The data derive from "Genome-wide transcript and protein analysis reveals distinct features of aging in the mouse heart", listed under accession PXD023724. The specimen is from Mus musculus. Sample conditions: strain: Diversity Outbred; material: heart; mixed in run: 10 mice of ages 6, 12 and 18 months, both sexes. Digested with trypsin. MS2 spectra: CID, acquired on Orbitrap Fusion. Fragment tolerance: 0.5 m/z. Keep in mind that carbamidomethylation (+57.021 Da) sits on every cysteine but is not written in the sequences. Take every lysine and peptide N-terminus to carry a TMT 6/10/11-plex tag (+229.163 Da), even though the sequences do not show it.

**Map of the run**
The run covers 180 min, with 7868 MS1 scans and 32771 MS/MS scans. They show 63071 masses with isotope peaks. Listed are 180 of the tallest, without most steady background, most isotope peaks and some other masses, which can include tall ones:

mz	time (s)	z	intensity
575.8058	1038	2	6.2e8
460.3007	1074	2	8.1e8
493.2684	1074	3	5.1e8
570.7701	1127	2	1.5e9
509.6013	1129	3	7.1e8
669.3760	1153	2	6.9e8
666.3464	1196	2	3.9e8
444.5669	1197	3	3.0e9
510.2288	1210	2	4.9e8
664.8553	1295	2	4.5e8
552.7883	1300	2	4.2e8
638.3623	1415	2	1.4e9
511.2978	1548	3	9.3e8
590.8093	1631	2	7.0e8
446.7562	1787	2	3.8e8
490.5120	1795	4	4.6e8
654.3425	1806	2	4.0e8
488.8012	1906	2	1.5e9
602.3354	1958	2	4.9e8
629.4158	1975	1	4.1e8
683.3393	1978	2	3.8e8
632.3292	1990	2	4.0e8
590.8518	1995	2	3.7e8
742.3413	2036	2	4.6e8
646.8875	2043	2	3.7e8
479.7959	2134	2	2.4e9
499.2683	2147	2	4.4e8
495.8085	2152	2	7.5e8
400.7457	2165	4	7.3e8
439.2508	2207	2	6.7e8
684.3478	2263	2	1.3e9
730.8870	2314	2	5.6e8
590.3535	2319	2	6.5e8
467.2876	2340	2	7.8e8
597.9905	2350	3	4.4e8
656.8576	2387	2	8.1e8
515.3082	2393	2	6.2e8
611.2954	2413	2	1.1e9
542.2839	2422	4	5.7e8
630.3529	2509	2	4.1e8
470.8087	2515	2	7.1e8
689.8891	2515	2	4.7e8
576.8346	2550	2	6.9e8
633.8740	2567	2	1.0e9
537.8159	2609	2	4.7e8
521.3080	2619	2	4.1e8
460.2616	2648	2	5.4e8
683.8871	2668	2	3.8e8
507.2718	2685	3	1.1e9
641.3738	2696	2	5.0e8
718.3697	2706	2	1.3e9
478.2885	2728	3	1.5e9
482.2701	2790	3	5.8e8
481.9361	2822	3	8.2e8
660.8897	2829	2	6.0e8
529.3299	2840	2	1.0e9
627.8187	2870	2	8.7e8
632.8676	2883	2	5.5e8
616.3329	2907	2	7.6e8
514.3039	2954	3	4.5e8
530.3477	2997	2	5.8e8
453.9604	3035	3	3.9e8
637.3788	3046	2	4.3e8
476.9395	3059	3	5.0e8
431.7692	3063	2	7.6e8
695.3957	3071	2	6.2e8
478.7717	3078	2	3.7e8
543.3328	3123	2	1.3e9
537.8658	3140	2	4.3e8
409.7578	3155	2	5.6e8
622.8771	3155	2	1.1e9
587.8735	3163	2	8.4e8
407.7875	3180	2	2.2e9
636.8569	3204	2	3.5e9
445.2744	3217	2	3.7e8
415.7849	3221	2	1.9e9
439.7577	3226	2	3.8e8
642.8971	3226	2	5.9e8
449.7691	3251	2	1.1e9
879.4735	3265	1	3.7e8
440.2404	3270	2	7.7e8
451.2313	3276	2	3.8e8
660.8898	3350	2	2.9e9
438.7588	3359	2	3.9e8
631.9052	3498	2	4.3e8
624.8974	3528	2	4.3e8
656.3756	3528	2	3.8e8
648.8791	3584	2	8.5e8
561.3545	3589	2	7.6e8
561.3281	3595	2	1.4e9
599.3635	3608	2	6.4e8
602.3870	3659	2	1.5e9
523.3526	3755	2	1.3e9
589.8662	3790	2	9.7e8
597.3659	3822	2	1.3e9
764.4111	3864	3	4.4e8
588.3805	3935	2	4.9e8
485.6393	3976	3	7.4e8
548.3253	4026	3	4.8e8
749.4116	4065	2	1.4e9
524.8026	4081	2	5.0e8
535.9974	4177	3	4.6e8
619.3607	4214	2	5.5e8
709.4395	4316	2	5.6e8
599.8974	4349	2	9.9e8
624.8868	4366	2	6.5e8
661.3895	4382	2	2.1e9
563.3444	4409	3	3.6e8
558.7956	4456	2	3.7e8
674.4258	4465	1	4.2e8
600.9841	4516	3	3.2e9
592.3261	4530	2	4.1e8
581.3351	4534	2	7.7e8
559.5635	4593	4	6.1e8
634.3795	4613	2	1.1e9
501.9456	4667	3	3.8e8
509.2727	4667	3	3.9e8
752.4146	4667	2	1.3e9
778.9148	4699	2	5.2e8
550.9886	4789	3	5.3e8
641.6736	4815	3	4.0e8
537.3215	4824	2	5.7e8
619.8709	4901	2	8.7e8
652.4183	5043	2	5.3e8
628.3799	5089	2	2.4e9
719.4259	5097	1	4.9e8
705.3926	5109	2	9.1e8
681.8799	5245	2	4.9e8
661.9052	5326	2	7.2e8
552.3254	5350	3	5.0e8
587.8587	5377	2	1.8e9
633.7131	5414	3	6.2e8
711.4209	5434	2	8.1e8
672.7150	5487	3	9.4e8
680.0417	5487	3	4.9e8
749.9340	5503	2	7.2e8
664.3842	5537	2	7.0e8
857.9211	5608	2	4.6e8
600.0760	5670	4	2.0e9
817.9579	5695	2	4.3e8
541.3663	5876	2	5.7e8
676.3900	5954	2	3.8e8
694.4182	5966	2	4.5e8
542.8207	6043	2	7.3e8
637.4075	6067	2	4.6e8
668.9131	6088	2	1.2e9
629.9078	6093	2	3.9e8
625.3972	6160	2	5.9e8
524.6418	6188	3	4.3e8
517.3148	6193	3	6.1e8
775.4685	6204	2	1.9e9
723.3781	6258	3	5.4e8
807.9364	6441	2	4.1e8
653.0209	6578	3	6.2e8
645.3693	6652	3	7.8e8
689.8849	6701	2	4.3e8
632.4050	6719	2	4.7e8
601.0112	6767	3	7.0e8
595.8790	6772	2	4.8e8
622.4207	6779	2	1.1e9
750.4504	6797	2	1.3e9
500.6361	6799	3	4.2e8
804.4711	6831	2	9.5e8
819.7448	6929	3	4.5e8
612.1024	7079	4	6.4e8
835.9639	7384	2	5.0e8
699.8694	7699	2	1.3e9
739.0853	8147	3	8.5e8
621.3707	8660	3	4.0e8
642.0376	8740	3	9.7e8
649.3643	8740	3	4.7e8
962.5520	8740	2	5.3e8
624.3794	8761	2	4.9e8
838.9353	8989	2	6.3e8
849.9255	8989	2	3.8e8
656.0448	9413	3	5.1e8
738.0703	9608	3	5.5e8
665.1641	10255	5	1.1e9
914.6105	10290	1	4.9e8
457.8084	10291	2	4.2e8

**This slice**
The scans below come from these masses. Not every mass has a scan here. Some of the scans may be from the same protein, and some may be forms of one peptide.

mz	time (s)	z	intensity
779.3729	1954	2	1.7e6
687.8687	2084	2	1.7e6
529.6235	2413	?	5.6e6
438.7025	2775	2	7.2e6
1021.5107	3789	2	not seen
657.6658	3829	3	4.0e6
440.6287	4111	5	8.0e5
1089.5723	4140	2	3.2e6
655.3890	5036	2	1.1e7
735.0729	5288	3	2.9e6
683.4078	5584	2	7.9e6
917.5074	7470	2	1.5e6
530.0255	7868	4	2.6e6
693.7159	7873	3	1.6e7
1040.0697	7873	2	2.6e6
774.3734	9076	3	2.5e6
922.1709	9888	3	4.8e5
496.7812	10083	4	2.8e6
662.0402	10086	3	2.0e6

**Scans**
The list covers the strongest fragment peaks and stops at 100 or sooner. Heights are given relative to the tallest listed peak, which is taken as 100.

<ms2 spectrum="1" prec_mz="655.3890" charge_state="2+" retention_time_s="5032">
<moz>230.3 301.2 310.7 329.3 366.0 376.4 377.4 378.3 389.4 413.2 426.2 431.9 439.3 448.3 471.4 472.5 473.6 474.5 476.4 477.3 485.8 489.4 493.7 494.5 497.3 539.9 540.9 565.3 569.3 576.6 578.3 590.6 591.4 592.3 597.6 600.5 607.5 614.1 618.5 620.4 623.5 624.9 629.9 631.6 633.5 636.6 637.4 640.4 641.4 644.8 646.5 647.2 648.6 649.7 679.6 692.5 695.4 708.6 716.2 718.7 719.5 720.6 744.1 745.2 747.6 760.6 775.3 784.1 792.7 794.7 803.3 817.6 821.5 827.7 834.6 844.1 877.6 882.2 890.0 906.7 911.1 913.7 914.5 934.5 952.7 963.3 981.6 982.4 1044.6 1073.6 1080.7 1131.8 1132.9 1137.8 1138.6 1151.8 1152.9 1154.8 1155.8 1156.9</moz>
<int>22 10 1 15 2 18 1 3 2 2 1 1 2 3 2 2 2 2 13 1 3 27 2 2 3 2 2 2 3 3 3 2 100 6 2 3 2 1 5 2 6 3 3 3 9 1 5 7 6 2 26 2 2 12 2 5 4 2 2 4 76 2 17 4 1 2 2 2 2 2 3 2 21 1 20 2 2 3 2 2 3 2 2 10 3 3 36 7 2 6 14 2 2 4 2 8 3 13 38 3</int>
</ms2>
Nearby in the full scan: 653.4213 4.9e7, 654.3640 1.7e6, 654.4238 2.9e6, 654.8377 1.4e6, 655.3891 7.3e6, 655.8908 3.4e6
Peaks accounted for: 591.4 (b3) | 719.5 (y4) | 981.6 (y6) | 489.4 (y2) | 646.5 (precursor-18^2+) | 821.5 (b5) | 834.6 (y5) | 376.4 (y1) | 329.3 (b1) | 476.4 (b2) | 934.5 (b6) | 301.2 (a1) | 592.3 (b3 13C) | 692.5 (b4) | 618.5 (y3) | 600.5 (y3-18) | 448.3 (a2) | 471.4 (y2-18) | 817.6 (y5-17) | 720.6 (y4 13C) | 477.3 (b2 13C) | 377.4 (y1 13C)
Proposed peptide: VFDTELK
Estimated confidence: 99%
Protein: Sarcoplasmic/endoplasmic reticulum calcium ATPase 2 (Atp2a2, O55143)

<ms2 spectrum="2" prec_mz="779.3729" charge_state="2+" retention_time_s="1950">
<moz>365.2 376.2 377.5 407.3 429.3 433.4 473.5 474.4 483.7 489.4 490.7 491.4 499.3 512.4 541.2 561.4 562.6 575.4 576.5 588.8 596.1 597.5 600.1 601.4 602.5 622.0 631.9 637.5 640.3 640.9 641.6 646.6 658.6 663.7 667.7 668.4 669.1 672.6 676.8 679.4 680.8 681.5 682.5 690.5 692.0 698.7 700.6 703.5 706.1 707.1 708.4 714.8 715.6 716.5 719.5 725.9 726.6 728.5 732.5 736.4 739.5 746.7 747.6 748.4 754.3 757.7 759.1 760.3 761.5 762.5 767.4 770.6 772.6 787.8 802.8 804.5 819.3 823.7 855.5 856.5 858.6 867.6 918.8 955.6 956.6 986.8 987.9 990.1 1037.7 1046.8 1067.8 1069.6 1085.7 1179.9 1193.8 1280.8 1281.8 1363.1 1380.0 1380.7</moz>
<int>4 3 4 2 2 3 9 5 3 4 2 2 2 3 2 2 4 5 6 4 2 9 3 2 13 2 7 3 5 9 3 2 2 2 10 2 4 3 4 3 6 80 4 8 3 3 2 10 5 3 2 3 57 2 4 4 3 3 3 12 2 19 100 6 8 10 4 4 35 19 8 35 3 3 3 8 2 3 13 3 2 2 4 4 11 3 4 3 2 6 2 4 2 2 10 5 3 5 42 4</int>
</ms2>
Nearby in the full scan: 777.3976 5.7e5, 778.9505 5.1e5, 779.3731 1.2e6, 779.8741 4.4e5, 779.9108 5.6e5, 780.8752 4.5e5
Peaks accounted for: 1380.0 (b11) | 770.6 (precursor-18^2+) | 602.5 (b4) | 855.5 (y7) | 736.4 (y6-18) | 956.6 (y8) | 703.5 (b5) | 1193.8 (b9) | 754.3 (y6) | 1046.8 (b8) | 1280.8 (b10) | 640.3 (y5) | 1069.6 (y9) | 365.2 (y3) | 918.8 (b7) | 489.4 (b3) | 512.4 (y4) | 856.5 (y7 13C) | 1281.8 (b10 13C)
Proposed peptide: TGTLTTNQM(+15.99)SVC
Estimated confidence: 99%
Protein: Sarcoplasmic/endoplasmic reticulum calcium ATPase 2 (Atp2a2, O55143) (or a close relative)

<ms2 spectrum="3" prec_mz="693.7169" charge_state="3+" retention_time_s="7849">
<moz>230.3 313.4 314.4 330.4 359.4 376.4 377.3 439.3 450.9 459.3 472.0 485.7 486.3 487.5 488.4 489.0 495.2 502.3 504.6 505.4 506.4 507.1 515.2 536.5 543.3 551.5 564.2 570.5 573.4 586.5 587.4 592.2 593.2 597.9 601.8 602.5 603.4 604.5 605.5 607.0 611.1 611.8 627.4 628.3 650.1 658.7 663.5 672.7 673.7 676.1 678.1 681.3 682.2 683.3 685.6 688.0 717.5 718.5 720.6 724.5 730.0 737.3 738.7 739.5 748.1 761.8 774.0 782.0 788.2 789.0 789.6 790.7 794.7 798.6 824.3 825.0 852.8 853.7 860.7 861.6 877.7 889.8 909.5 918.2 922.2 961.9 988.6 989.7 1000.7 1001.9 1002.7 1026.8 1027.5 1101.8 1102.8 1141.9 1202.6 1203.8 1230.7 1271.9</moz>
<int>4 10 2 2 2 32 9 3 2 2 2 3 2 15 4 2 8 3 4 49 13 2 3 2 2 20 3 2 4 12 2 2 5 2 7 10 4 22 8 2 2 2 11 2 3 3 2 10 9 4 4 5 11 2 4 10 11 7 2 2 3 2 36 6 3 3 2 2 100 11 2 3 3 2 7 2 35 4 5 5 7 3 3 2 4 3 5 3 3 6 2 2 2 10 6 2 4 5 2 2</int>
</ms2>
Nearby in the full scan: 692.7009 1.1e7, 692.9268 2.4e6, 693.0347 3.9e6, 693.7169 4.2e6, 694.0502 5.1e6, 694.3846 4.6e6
Peaks accounted for: 788.2 (b13^2+) | 505.4 (y2) | 738.7 (b12^2+) | 852.8 (b14^2+) | 376.4 (y1) | 604.5 (y3) | 551.5 (b9^2+) | 487.5 (a3 or y2-18) | 506.4 (y2 13C) | 586.5 (b4 or y3-18) | 717.5 (y4) | 682.2 (b11^2+) | 1101.8 (b9) | 377.3 (y1 13C) | 605.5 (y3 13C) | 877.7 (y5) | 1102.8 (b9 13C) | 988.6 (b8) | 989.7 (b8 13C) | 798.6 (b6-18)
Proposed peptide: VGEATETALTCLVEK
Estimated confidence: 99%
Protein: Sarcoplasmic/endoplasmic reticulum calcium ATPase 2 (Atp2a2, O55143) (or a close relative)

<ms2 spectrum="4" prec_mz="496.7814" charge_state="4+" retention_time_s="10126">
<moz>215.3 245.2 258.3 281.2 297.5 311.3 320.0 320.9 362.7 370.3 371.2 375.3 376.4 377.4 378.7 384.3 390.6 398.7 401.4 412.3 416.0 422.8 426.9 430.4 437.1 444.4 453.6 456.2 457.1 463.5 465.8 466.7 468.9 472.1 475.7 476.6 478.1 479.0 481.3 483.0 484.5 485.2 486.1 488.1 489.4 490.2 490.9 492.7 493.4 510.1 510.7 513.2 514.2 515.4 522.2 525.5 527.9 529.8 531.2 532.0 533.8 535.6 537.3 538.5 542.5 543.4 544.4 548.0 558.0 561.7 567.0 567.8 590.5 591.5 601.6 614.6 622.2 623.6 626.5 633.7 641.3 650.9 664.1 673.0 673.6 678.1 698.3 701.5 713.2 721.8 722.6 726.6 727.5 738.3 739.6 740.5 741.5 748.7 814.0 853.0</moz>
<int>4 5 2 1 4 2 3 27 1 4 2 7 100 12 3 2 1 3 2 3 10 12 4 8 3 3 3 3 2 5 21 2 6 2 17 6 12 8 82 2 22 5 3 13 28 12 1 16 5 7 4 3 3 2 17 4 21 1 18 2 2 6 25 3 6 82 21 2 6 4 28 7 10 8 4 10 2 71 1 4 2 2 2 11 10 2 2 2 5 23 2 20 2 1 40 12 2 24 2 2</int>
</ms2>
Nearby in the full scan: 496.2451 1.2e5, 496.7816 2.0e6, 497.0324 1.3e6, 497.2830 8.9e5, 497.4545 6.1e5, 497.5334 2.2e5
Peaks accounted for: 376.4 (y1) | 543.4 (b3) | 623.6 (y8^2+) | 739.6 (b5) | 489.4 (y2) | 567.0 (y7^2+) | 748.7 (b11^2+) | 721.8 (y10^2+) | 544.4 (b3 13C) | 492.7 (precursor-18^4+) | 377.4 (y1 13C) | 740.5 (b5 13C) | 673.0 (y9^2+) | 590.5 (y3) | 614.6 (b9^2+ or y8-18^2+) | 430.4 (b2)
Proposed peptide: ISLPVILM(+15.99)DETLK + a calcium ion in place of two protons (+37.947 Da) (site open)
Estimated confidence: 90%
Protein: Sarcoplasmic/endoplasmic reticulum calcium ATPase 2 (Atp2a2, O55143)

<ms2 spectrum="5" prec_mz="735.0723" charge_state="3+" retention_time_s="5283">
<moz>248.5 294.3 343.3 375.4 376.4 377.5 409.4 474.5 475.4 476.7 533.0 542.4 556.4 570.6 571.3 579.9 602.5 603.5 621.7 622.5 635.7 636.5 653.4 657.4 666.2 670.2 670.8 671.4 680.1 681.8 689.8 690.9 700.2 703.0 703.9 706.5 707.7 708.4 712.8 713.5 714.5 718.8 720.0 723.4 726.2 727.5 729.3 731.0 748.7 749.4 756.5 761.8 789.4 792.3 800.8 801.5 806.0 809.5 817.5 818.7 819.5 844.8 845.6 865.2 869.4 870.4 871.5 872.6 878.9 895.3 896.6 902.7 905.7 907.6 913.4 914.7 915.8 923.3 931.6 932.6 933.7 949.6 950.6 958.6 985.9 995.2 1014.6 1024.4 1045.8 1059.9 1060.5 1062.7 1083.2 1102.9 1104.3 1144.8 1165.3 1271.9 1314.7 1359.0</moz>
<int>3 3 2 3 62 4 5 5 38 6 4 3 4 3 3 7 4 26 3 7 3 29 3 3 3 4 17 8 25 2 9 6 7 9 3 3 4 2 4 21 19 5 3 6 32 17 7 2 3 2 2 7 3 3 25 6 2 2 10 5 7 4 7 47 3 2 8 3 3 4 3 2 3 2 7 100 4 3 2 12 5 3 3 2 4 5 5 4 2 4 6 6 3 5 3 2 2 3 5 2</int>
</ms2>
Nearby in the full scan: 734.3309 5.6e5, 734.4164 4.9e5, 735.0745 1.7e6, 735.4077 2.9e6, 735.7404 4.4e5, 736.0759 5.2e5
Peaks accounted for: 914.7 (b15^2+) | 376.4 (y1) | 865.2 (b14^2+) | 475.4 (y2) | 636.5 (b10^2+) | 603.5 (y3) | 800.8 (b13^2+) | 680.1 (b11^2+) | 670.8 (b11-18^2+) | 727.5 (b12-18^2+) | 932.6 (y6) | 579.9 (b9^2+) | 933.7 (y6 13C) | 377.5 (y1 13C) | 602.5 (y9^2+) | 1045.8 (y7)
Proposed peptide: HFGVNESTGLSLEQVK
Estimated confidence: 99%
Protein: Sarcoplasmic/endoplasmic reticulum calcium ATPase 2 (Atp2a2, O55143)

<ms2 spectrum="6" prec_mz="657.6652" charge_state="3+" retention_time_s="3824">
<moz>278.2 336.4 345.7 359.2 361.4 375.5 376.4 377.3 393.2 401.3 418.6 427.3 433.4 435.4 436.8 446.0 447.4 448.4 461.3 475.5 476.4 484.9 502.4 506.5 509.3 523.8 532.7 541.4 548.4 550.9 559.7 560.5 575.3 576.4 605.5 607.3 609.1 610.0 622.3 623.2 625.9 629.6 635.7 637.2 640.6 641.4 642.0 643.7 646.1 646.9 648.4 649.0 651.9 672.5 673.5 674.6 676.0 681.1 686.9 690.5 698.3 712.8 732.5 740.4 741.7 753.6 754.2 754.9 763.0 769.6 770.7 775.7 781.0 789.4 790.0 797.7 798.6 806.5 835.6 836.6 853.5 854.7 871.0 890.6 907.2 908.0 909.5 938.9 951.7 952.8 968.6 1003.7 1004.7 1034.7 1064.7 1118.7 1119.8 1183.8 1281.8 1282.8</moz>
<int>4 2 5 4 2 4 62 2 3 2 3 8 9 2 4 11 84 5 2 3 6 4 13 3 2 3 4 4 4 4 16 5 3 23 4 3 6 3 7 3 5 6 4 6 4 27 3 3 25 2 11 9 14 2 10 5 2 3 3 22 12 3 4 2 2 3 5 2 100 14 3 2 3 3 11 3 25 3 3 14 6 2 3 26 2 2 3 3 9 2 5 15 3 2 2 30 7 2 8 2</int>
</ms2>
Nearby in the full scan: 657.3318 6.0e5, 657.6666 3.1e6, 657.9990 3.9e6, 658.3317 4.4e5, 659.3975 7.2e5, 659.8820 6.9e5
Peaks accounted for: 763.0 (b11^2+) | 447.4 (y2) | 376.4 (y1) | 1118.7 (b8) | 641.4 (b9^2+) | 890.6 (b6) | 798.6 (b12^2+) | 576.4 (y3) | 690.5 (y4) | 559.7 (b8^2+) | 1003.7 (b7) | 651.9 (precursor-18^3+) | 836.6 (y5-17) | 502.4 (b7^2+) | 698.3 (b10^2+) | 446.0 (b6^2+) | 673.5 (y4-17) | 1281.8 (b9) | 427.3 (y5^2+) | 1119.8 (b8 13C) | 853.5 (y5) | 674.6 (y4-17 13C) | 968.6 (y6) | 448.4 (y2 13C) | 541.4 (y7^2+) | 732.5 (b4) | 484.9 (y6^2+) | 835.6 (y5-18) | 1004.7 (b7 13C) | 377.3 (y1 13C) | 1282.8 (b9 13C) | 672.5 (y4-18)
Proposed peptide: LCNDSALDYNEAK
Estimated confidence: 99%
Protein: Sarcoplasmic/endoplasmic reticulum calcium ATPase 2 (Atp2a2, O55143) (or a close relative)

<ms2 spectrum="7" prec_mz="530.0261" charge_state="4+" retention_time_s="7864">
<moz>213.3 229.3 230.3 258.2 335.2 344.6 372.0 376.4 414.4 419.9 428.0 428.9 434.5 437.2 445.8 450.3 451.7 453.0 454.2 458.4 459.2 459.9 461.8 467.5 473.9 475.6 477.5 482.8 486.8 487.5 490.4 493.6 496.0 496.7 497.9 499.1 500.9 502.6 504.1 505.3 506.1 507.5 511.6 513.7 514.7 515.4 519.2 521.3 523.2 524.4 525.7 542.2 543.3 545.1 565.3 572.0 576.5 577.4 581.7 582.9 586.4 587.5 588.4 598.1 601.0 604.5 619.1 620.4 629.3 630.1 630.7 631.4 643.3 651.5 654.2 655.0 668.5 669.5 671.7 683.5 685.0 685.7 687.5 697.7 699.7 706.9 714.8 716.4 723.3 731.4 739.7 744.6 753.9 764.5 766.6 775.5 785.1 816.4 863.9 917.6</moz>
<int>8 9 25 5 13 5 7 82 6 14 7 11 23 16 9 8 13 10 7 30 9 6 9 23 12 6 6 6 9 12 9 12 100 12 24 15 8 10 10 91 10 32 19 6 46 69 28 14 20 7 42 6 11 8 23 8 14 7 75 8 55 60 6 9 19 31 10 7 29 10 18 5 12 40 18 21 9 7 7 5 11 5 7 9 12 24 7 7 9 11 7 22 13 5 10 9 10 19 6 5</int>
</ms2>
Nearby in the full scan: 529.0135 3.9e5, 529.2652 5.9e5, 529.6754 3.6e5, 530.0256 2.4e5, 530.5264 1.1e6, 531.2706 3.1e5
Peaks accounted for: 376.4 (y1) | 515.4 (b3) | 586.4 (b4) | 525.7 (precursor-18^4+) | 651.5 (y9^2+) | 458.4 (y5^2+) | 565.3 (y7^2+) | 601.0 (y8^2+) | 816.4 (b6) | 543.3 (y2) | 766.6 (y11^2+) | 687.5 (b5) | 917.6 (b7)
Proposed peptide: VGEATETALTCLVEK with a calcium ion in place of two protons (+37.947 Da) (unlocalised)
Estimated confidence: 90%
Protein: Sarcoplasmic/endoplasmic reticulum calcium ATPase 2 (Atp2a2, O55143) (or a close relative)

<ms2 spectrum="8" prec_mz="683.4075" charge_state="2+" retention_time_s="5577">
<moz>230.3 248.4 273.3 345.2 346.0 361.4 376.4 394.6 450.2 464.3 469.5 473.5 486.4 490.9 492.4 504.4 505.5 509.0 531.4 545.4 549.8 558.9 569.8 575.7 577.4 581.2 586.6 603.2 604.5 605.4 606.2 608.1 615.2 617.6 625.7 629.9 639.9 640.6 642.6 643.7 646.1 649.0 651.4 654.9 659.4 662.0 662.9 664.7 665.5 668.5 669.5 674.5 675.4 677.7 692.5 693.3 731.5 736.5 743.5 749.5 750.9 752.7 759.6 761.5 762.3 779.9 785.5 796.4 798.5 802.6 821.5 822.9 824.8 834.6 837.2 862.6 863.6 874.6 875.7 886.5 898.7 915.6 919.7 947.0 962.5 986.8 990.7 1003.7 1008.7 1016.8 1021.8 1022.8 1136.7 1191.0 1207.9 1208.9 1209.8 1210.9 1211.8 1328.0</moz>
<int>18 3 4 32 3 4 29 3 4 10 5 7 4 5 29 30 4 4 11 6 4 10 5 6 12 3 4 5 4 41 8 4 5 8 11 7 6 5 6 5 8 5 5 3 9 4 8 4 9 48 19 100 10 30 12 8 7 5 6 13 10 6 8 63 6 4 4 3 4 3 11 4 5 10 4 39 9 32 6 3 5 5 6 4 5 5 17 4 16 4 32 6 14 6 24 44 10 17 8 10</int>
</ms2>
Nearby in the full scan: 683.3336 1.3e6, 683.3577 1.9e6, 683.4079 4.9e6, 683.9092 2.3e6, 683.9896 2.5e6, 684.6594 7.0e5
Peaks accounted for: 761.5 (y5) | 605.4 (b3) | 862.6 (b6) | 1021.8 (y7) | 345.2 (b1) | 874.6 (y6) | 504.4 (y2) | 376.4 (y1) | 492.4 (b2) | 990.7 (b7) | 749.5 (b5) | 577.4 (a3) | 692.5 (b4) | 834.6 (a6) | 464.3 (a2) | 863.6 (b6 13C) | 617.6 (y3) | 731.5 (b5-18) | 1022.8 (y7 13C) | 743.5 (y5-18) | 875.7 (y6 13C) | 486.4 (y2-18) | 1003.7 (y7-18) | 505.5 (y2 13C)
Proposed peptide: DFLSGIQK
Estimated confidence: 99%
Protein: Phosphatidylinositol 3,4,5-trisphosphate 5-phosphatase 2 (Inppl1, Q6P549)

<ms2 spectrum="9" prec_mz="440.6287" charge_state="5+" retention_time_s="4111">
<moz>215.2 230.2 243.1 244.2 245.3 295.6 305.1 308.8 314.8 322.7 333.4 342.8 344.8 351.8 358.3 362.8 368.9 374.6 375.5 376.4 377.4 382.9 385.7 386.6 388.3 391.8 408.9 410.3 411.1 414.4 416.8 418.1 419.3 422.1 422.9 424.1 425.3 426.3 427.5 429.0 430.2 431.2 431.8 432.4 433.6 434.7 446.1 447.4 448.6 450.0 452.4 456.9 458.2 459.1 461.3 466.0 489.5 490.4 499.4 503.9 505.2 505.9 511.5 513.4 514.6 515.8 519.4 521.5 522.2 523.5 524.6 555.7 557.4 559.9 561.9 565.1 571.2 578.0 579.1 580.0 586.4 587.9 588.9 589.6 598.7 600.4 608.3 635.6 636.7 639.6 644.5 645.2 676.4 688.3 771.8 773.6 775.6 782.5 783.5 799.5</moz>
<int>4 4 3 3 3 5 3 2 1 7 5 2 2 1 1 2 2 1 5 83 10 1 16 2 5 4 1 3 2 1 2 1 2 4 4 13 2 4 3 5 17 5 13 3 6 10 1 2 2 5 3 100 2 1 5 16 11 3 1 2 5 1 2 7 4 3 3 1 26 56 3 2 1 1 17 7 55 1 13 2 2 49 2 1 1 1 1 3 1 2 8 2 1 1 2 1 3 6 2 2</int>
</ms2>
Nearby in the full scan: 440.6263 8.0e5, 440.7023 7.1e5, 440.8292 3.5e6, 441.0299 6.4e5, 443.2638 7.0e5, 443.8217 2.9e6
Peaks accounted for: none
Proposed peptide: no reliable match

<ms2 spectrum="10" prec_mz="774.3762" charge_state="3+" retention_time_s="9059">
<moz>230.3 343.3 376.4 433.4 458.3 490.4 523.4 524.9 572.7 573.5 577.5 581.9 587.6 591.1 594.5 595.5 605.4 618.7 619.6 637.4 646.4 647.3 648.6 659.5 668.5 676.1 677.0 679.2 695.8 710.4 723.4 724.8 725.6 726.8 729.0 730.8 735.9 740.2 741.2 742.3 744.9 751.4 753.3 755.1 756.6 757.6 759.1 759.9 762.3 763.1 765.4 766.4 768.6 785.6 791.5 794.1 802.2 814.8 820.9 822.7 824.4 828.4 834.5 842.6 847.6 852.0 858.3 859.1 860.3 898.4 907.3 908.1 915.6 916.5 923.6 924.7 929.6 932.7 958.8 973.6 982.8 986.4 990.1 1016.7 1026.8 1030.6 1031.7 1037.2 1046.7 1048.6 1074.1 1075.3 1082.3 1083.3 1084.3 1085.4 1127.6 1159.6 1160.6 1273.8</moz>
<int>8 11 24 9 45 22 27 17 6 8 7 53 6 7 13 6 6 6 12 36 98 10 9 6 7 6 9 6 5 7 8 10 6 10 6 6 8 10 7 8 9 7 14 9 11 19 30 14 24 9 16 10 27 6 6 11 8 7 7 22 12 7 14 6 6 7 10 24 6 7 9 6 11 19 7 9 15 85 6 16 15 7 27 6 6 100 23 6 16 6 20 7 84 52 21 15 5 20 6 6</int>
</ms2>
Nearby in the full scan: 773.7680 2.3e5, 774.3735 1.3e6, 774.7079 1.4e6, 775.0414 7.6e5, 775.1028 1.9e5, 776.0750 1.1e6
Peaks accounted for: none
Proposed peptide: no reliable match

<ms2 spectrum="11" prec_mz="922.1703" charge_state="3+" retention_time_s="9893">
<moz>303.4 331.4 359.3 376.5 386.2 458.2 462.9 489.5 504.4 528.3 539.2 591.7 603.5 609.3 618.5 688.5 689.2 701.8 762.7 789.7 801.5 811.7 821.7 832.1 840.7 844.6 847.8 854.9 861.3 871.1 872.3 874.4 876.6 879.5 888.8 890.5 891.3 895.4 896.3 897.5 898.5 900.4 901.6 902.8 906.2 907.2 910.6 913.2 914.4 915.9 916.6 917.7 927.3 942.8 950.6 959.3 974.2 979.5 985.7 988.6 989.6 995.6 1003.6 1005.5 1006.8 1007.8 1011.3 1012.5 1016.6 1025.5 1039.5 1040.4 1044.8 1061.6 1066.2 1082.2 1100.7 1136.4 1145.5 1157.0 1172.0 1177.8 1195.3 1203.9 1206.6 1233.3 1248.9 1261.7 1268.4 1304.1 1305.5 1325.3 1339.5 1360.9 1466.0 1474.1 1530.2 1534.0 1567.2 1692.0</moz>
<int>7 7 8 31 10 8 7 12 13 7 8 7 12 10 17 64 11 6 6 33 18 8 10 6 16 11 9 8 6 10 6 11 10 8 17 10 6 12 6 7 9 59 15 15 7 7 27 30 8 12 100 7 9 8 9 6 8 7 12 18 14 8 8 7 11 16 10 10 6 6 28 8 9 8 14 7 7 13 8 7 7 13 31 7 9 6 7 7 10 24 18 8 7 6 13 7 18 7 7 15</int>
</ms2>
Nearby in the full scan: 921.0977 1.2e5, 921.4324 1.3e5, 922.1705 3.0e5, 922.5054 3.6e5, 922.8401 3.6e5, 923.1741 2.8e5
Peaks accounted for: 688.5 (b4) | 789.7 (y4) | 376.5 (y1) | 1195.3 (b18^2+) | 1039.5 (y15^2+) | 988.6 (b15^2+) | 1530.2 (y11) | 801.5 (b5) | 618.5 (b8^2+) | 888.8 (b13^2+) | 489.5 (y2) | 603.5 (y3) | 359.3 (b1) | 1203.9 (y18^2+) | 1100.7 (y7-17) | 1248.9 (y8) | 331.4 (a1)
Proposed peptide: ELTDLDYRPIAMQSLWNIK
Estimated confidence: 99%
Protein: Phosphatidylinositol 3,4,5-trisphosphate 5-phosphatase 2 (Inppl1, Q6P549)

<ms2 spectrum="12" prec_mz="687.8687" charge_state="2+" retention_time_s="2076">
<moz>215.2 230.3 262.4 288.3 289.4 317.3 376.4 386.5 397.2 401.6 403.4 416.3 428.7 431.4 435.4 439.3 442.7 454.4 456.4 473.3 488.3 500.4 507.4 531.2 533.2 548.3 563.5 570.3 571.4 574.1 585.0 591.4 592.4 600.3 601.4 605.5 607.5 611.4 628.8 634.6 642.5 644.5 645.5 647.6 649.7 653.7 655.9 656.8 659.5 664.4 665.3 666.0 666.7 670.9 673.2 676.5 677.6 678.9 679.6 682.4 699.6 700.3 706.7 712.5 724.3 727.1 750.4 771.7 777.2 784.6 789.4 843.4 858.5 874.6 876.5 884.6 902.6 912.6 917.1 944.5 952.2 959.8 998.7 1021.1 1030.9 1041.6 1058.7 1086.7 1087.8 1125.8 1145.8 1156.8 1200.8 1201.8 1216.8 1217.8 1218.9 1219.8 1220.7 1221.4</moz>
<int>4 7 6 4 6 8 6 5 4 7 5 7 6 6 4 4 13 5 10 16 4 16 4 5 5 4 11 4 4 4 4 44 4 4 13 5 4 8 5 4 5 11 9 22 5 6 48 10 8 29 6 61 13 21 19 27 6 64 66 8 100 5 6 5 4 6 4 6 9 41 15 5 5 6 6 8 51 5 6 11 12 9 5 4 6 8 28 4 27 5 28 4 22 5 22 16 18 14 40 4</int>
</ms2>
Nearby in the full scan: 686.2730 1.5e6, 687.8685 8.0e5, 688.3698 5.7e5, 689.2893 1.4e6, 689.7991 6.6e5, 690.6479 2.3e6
Peaks accounted for: 678.9 (precursor-18^2+) | 902.6 (b6) | 591.4 (b3) | 784.6 (y7) | 1058.7 (y9) | 1087.8 (b8) | 1200.8 (b9) | 473.3 (y4) | 789.4 (b5) | 944.5 (y8) | 563.5 (a3) | 456.4 (y4-17) | 959.8 (b7) | 1041.6 (y9-17) | 317.3 (b1) | 884.6 (b6-18) | 416.3 (y3) | 431.4 (b2) | 289.4 (a1) | 1201.8 (b9 13C) | 403.4 (a2) | 288.3 (y2) | 592.4 (b3 13C)
Proposed peptide: SNCPTIGQIR
Estimated confidence: 99%
Protein: Cathepsin B (Ctsb, P10605)

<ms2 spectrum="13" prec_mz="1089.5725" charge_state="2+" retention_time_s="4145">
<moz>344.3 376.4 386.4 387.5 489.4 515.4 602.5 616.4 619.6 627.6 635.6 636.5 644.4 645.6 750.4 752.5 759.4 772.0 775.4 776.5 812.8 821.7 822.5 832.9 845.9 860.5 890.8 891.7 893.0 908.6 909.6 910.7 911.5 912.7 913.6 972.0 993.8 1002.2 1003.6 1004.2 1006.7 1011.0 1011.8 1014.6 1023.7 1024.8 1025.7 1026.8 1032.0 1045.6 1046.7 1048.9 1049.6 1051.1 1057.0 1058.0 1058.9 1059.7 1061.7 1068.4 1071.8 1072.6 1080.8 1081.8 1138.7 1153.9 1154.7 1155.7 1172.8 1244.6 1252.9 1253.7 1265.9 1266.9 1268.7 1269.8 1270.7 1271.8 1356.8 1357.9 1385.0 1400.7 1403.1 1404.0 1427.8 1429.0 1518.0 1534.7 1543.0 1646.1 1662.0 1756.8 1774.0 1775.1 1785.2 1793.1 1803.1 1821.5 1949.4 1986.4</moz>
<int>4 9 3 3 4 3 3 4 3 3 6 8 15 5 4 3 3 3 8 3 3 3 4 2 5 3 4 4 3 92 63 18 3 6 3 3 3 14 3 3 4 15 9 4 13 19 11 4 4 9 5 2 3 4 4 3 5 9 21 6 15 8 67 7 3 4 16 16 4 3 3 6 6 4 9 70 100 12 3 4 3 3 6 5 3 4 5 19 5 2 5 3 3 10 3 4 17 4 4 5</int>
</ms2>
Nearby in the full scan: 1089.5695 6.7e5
Peaks accounted for: 908.6 (y6) | 1269.8 (b8) | 909.6 (y6 13C) | 1154.7 (b7) | 644.4 (b3) | 1023.7 (y7) | 376.4 (y1) | 775.4 (b4) | 636.5 (y3) | 645.6 (b3 13C) | 891.7 (y6-17) | 750.4 (y4) | 616.4 (a3) | 489.4 (y2) | 515.4 (b2) | 821.7 (y5) | 1356.8 (b9) | 386.4 (b1) | 1427.8 (b10) | 776.5 (b4 13C)
Proposed peptide: REEMHLEDSANFIK selected as M+1
Estimated confidence: 99%
Protein: Sarcoplasmic/endoplasmic reticulum calcium ATPase 2 (Atp2a2, O55143)

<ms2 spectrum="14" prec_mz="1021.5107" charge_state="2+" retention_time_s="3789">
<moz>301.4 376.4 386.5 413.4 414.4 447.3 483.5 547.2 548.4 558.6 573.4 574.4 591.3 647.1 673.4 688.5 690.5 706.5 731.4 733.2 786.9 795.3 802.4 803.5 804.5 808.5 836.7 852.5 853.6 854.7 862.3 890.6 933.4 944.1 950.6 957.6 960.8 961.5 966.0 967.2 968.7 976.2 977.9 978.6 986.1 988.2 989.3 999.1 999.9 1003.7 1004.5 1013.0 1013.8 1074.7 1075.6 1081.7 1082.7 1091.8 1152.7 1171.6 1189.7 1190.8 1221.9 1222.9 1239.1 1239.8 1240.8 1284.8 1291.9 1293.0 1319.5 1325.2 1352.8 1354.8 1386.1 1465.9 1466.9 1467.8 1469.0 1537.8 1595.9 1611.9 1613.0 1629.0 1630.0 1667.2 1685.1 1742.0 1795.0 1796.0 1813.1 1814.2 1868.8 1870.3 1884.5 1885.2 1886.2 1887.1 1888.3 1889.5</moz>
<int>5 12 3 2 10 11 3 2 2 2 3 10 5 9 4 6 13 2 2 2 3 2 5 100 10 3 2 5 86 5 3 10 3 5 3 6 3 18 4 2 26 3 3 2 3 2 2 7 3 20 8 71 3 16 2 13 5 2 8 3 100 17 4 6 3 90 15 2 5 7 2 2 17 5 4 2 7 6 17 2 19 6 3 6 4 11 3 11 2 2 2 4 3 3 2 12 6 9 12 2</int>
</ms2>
Compared with scan 6, this peptide measures about 71.03 Da heavier. Shared peaks include that scan's y1, y2, y4, y5 and y6. Moved by the same mass: that scan's b4 to 803.5 (b5 here), b6 to 961.5 (b7 here), b7 to 1074.7 (b8 here), b8 to 1189.7 (b9 here), b9 to 1352.8 (b10 here).
Peaks accounted for: 1189.7 (b9) | 803.5 (b5) | 1239.8 (y9) | 853.6 (y5) | 1013.0 (precursor-18^2+) | 968.7 (y6) | 1595.9 (b12) | 961.5 (b7) | 1190.8 (b9 13C) | 1352.8 (b10) | 1469.0 (y11) | 1074.7 (b8) | 1240.8 (y9 13C) | 690.5 (y4) | 1081.7 (y7) | 376.4 (y1) | 447.3 (y2) | 1742.0 (y13) | 890.6 (b6) | 574.4 (b3) | 414.4 (b2) | 804.5 (b5 13C) | 1152.7 (y8) | 1466.9 (b11) | 1467.8 (b11 13C) | 1611.9 (y12-17) | 688.5 (b4) | 1629.0 (y12) | 1222.9 (y9-17) | 854.7 (y5 13C) | 1082.7 (y7 13C) | 301.4 (b1) | 1354.8 (y10) | 673.4 (y4-17) | 1630.0 (y12 13C) | 1171.6 (b9-18) | 1613.0 (y12-17 13C) | 386.5 (a2) | 950.6 (y6-18) | 558.6 (y3-18) | 1075.6 (b8 13C)
Proposed peptide: ALCNDSALDYNEAK
Estimated confidence: 99%
Protein: Sarcoplasmic/endoplasmic reticulum calcium ATPase 2 (Atp2a2, O55143) (or a close relative)

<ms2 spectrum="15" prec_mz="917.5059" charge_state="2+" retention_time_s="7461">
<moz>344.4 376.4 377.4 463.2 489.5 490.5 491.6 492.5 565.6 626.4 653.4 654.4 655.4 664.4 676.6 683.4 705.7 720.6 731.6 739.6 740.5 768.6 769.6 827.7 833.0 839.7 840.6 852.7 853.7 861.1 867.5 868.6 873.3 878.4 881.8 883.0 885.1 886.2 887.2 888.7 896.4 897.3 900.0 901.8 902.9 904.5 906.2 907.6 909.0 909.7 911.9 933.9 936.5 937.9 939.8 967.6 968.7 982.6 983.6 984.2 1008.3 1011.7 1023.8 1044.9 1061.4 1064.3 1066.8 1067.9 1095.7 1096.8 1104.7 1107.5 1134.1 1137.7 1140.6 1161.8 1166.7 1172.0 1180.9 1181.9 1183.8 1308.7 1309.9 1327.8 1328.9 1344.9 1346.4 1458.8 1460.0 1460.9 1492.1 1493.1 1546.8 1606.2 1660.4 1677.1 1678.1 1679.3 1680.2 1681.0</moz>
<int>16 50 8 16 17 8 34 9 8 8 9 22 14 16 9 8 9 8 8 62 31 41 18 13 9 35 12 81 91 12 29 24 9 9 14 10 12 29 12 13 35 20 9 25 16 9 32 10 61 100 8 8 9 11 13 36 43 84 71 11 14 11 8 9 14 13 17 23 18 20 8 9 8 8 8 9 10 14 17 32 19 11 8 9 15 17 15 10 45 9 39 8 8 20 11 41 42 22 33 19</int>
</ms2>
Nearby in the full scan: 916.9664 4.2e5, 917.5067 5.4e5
Peaks accounted for: 982.6 (b6) | 852.7 (y5) | 739.6 (y4) | 909.0 (precursor-18^2+) | 376.4 (y1) | 768.6 (b4) | 967.6 (y6) | 491.6 (b2) | 740.5 (y4 13C) | 867.5 (b5) | 654.4 (b3) | 1095.7 (b7) | 769.6 (b4 13C) | 1066.8 (y7) | 489.5 (y2) | 1180.9 (y8) | 344.4 (b1) | 1458.8 (b10) | 1327.8 (b9-18) | 492.5 (b2 13C) | 626.4 (a3) | 377.4 (y1 13C)
Proposed peptide: NFYNVDISYLK
Estimated confidence: 99%
Protein: Cathepsin B (Ctsb, P10605)

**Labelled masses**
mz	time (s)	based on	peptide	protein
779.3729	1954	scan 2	TGTLTTNQM(+15.99)SVC	Atp2a2 (or a close relative)
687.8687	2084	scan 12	SNCPTIGQIR	Ctsb
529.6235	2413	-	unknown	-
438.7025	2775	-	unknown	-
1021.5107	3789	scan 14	ALCNDSALDYNEAK	Atp2a2 (or a close relative)
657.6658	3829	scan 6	LCNDSALDYNEAK	Atp2a2 (or a close relative)
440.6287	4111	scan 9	unknown	-
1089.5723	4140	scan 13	REEMHLEDSANFIK selected as M+1	Atp2a2
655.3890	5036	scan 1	VFDTELK	Atp2a2
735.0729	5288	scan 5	HFGVNESTGLSLEQVK	Atp2a2
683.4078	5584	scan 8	DFLSGIQK	Inppl1
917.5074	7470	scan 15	NFYNVDISYLK	Ctsb
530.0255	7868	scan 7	VGEATETALTCLVEK with a calcium ion in place of two protons (+37.947 Da); the site is not settled	Atp2a2 (or a close relative)
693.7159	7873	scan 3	VGEATETALTCLVEK	Atp2a2 (or a close relative)
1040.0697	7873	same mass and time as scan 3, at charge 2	VGEATETALTCLVEK	Atp2a2 (or a close relative)
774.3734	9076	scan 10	unknown	-
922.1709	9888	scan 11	ELTDLDYRPIAMQSLWNIK	Inppl1
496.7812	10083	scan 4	ISLPVILM(+15.99)DETLK with a calcium ion in place of two protons (+37.947 Da) (unlocalised)	Atp2a2
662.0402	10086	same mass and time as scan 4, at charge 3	ISLPVILM(+15.99)DETLK plus a calcium ion in place of two protons (+37.947 Da), site not determined	Atp2a2

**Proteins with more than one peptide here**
- Scans 1, 2, 3, 4, 5, 6, 7, 13 and 14: 8 peptides of Sarcoplasmic/endoplasmic reticulum calcium ATPase 2 (Atp2a2, O55143). These scans cover residues 15-30, 353-364, 418-431, 437-451, 454-460, 572-585 and 972-984 of its 1044 residues. 4 of the peptides could also come from a close relative.
- Scans 8 and 11: 2 peptides of Phosphatidylinositol 3,4,5-trisphosphate 5-phosphatase 2 (Inppl1, Q6P549). These scans cover residues 273-280 and 492-510 of its 1257 residues.
- Scans 12 and 15: 2 peptides of Cathepsin B (Ctsb, P10605). These scans cover residues 46-56 and 91-100 of its 339 residues.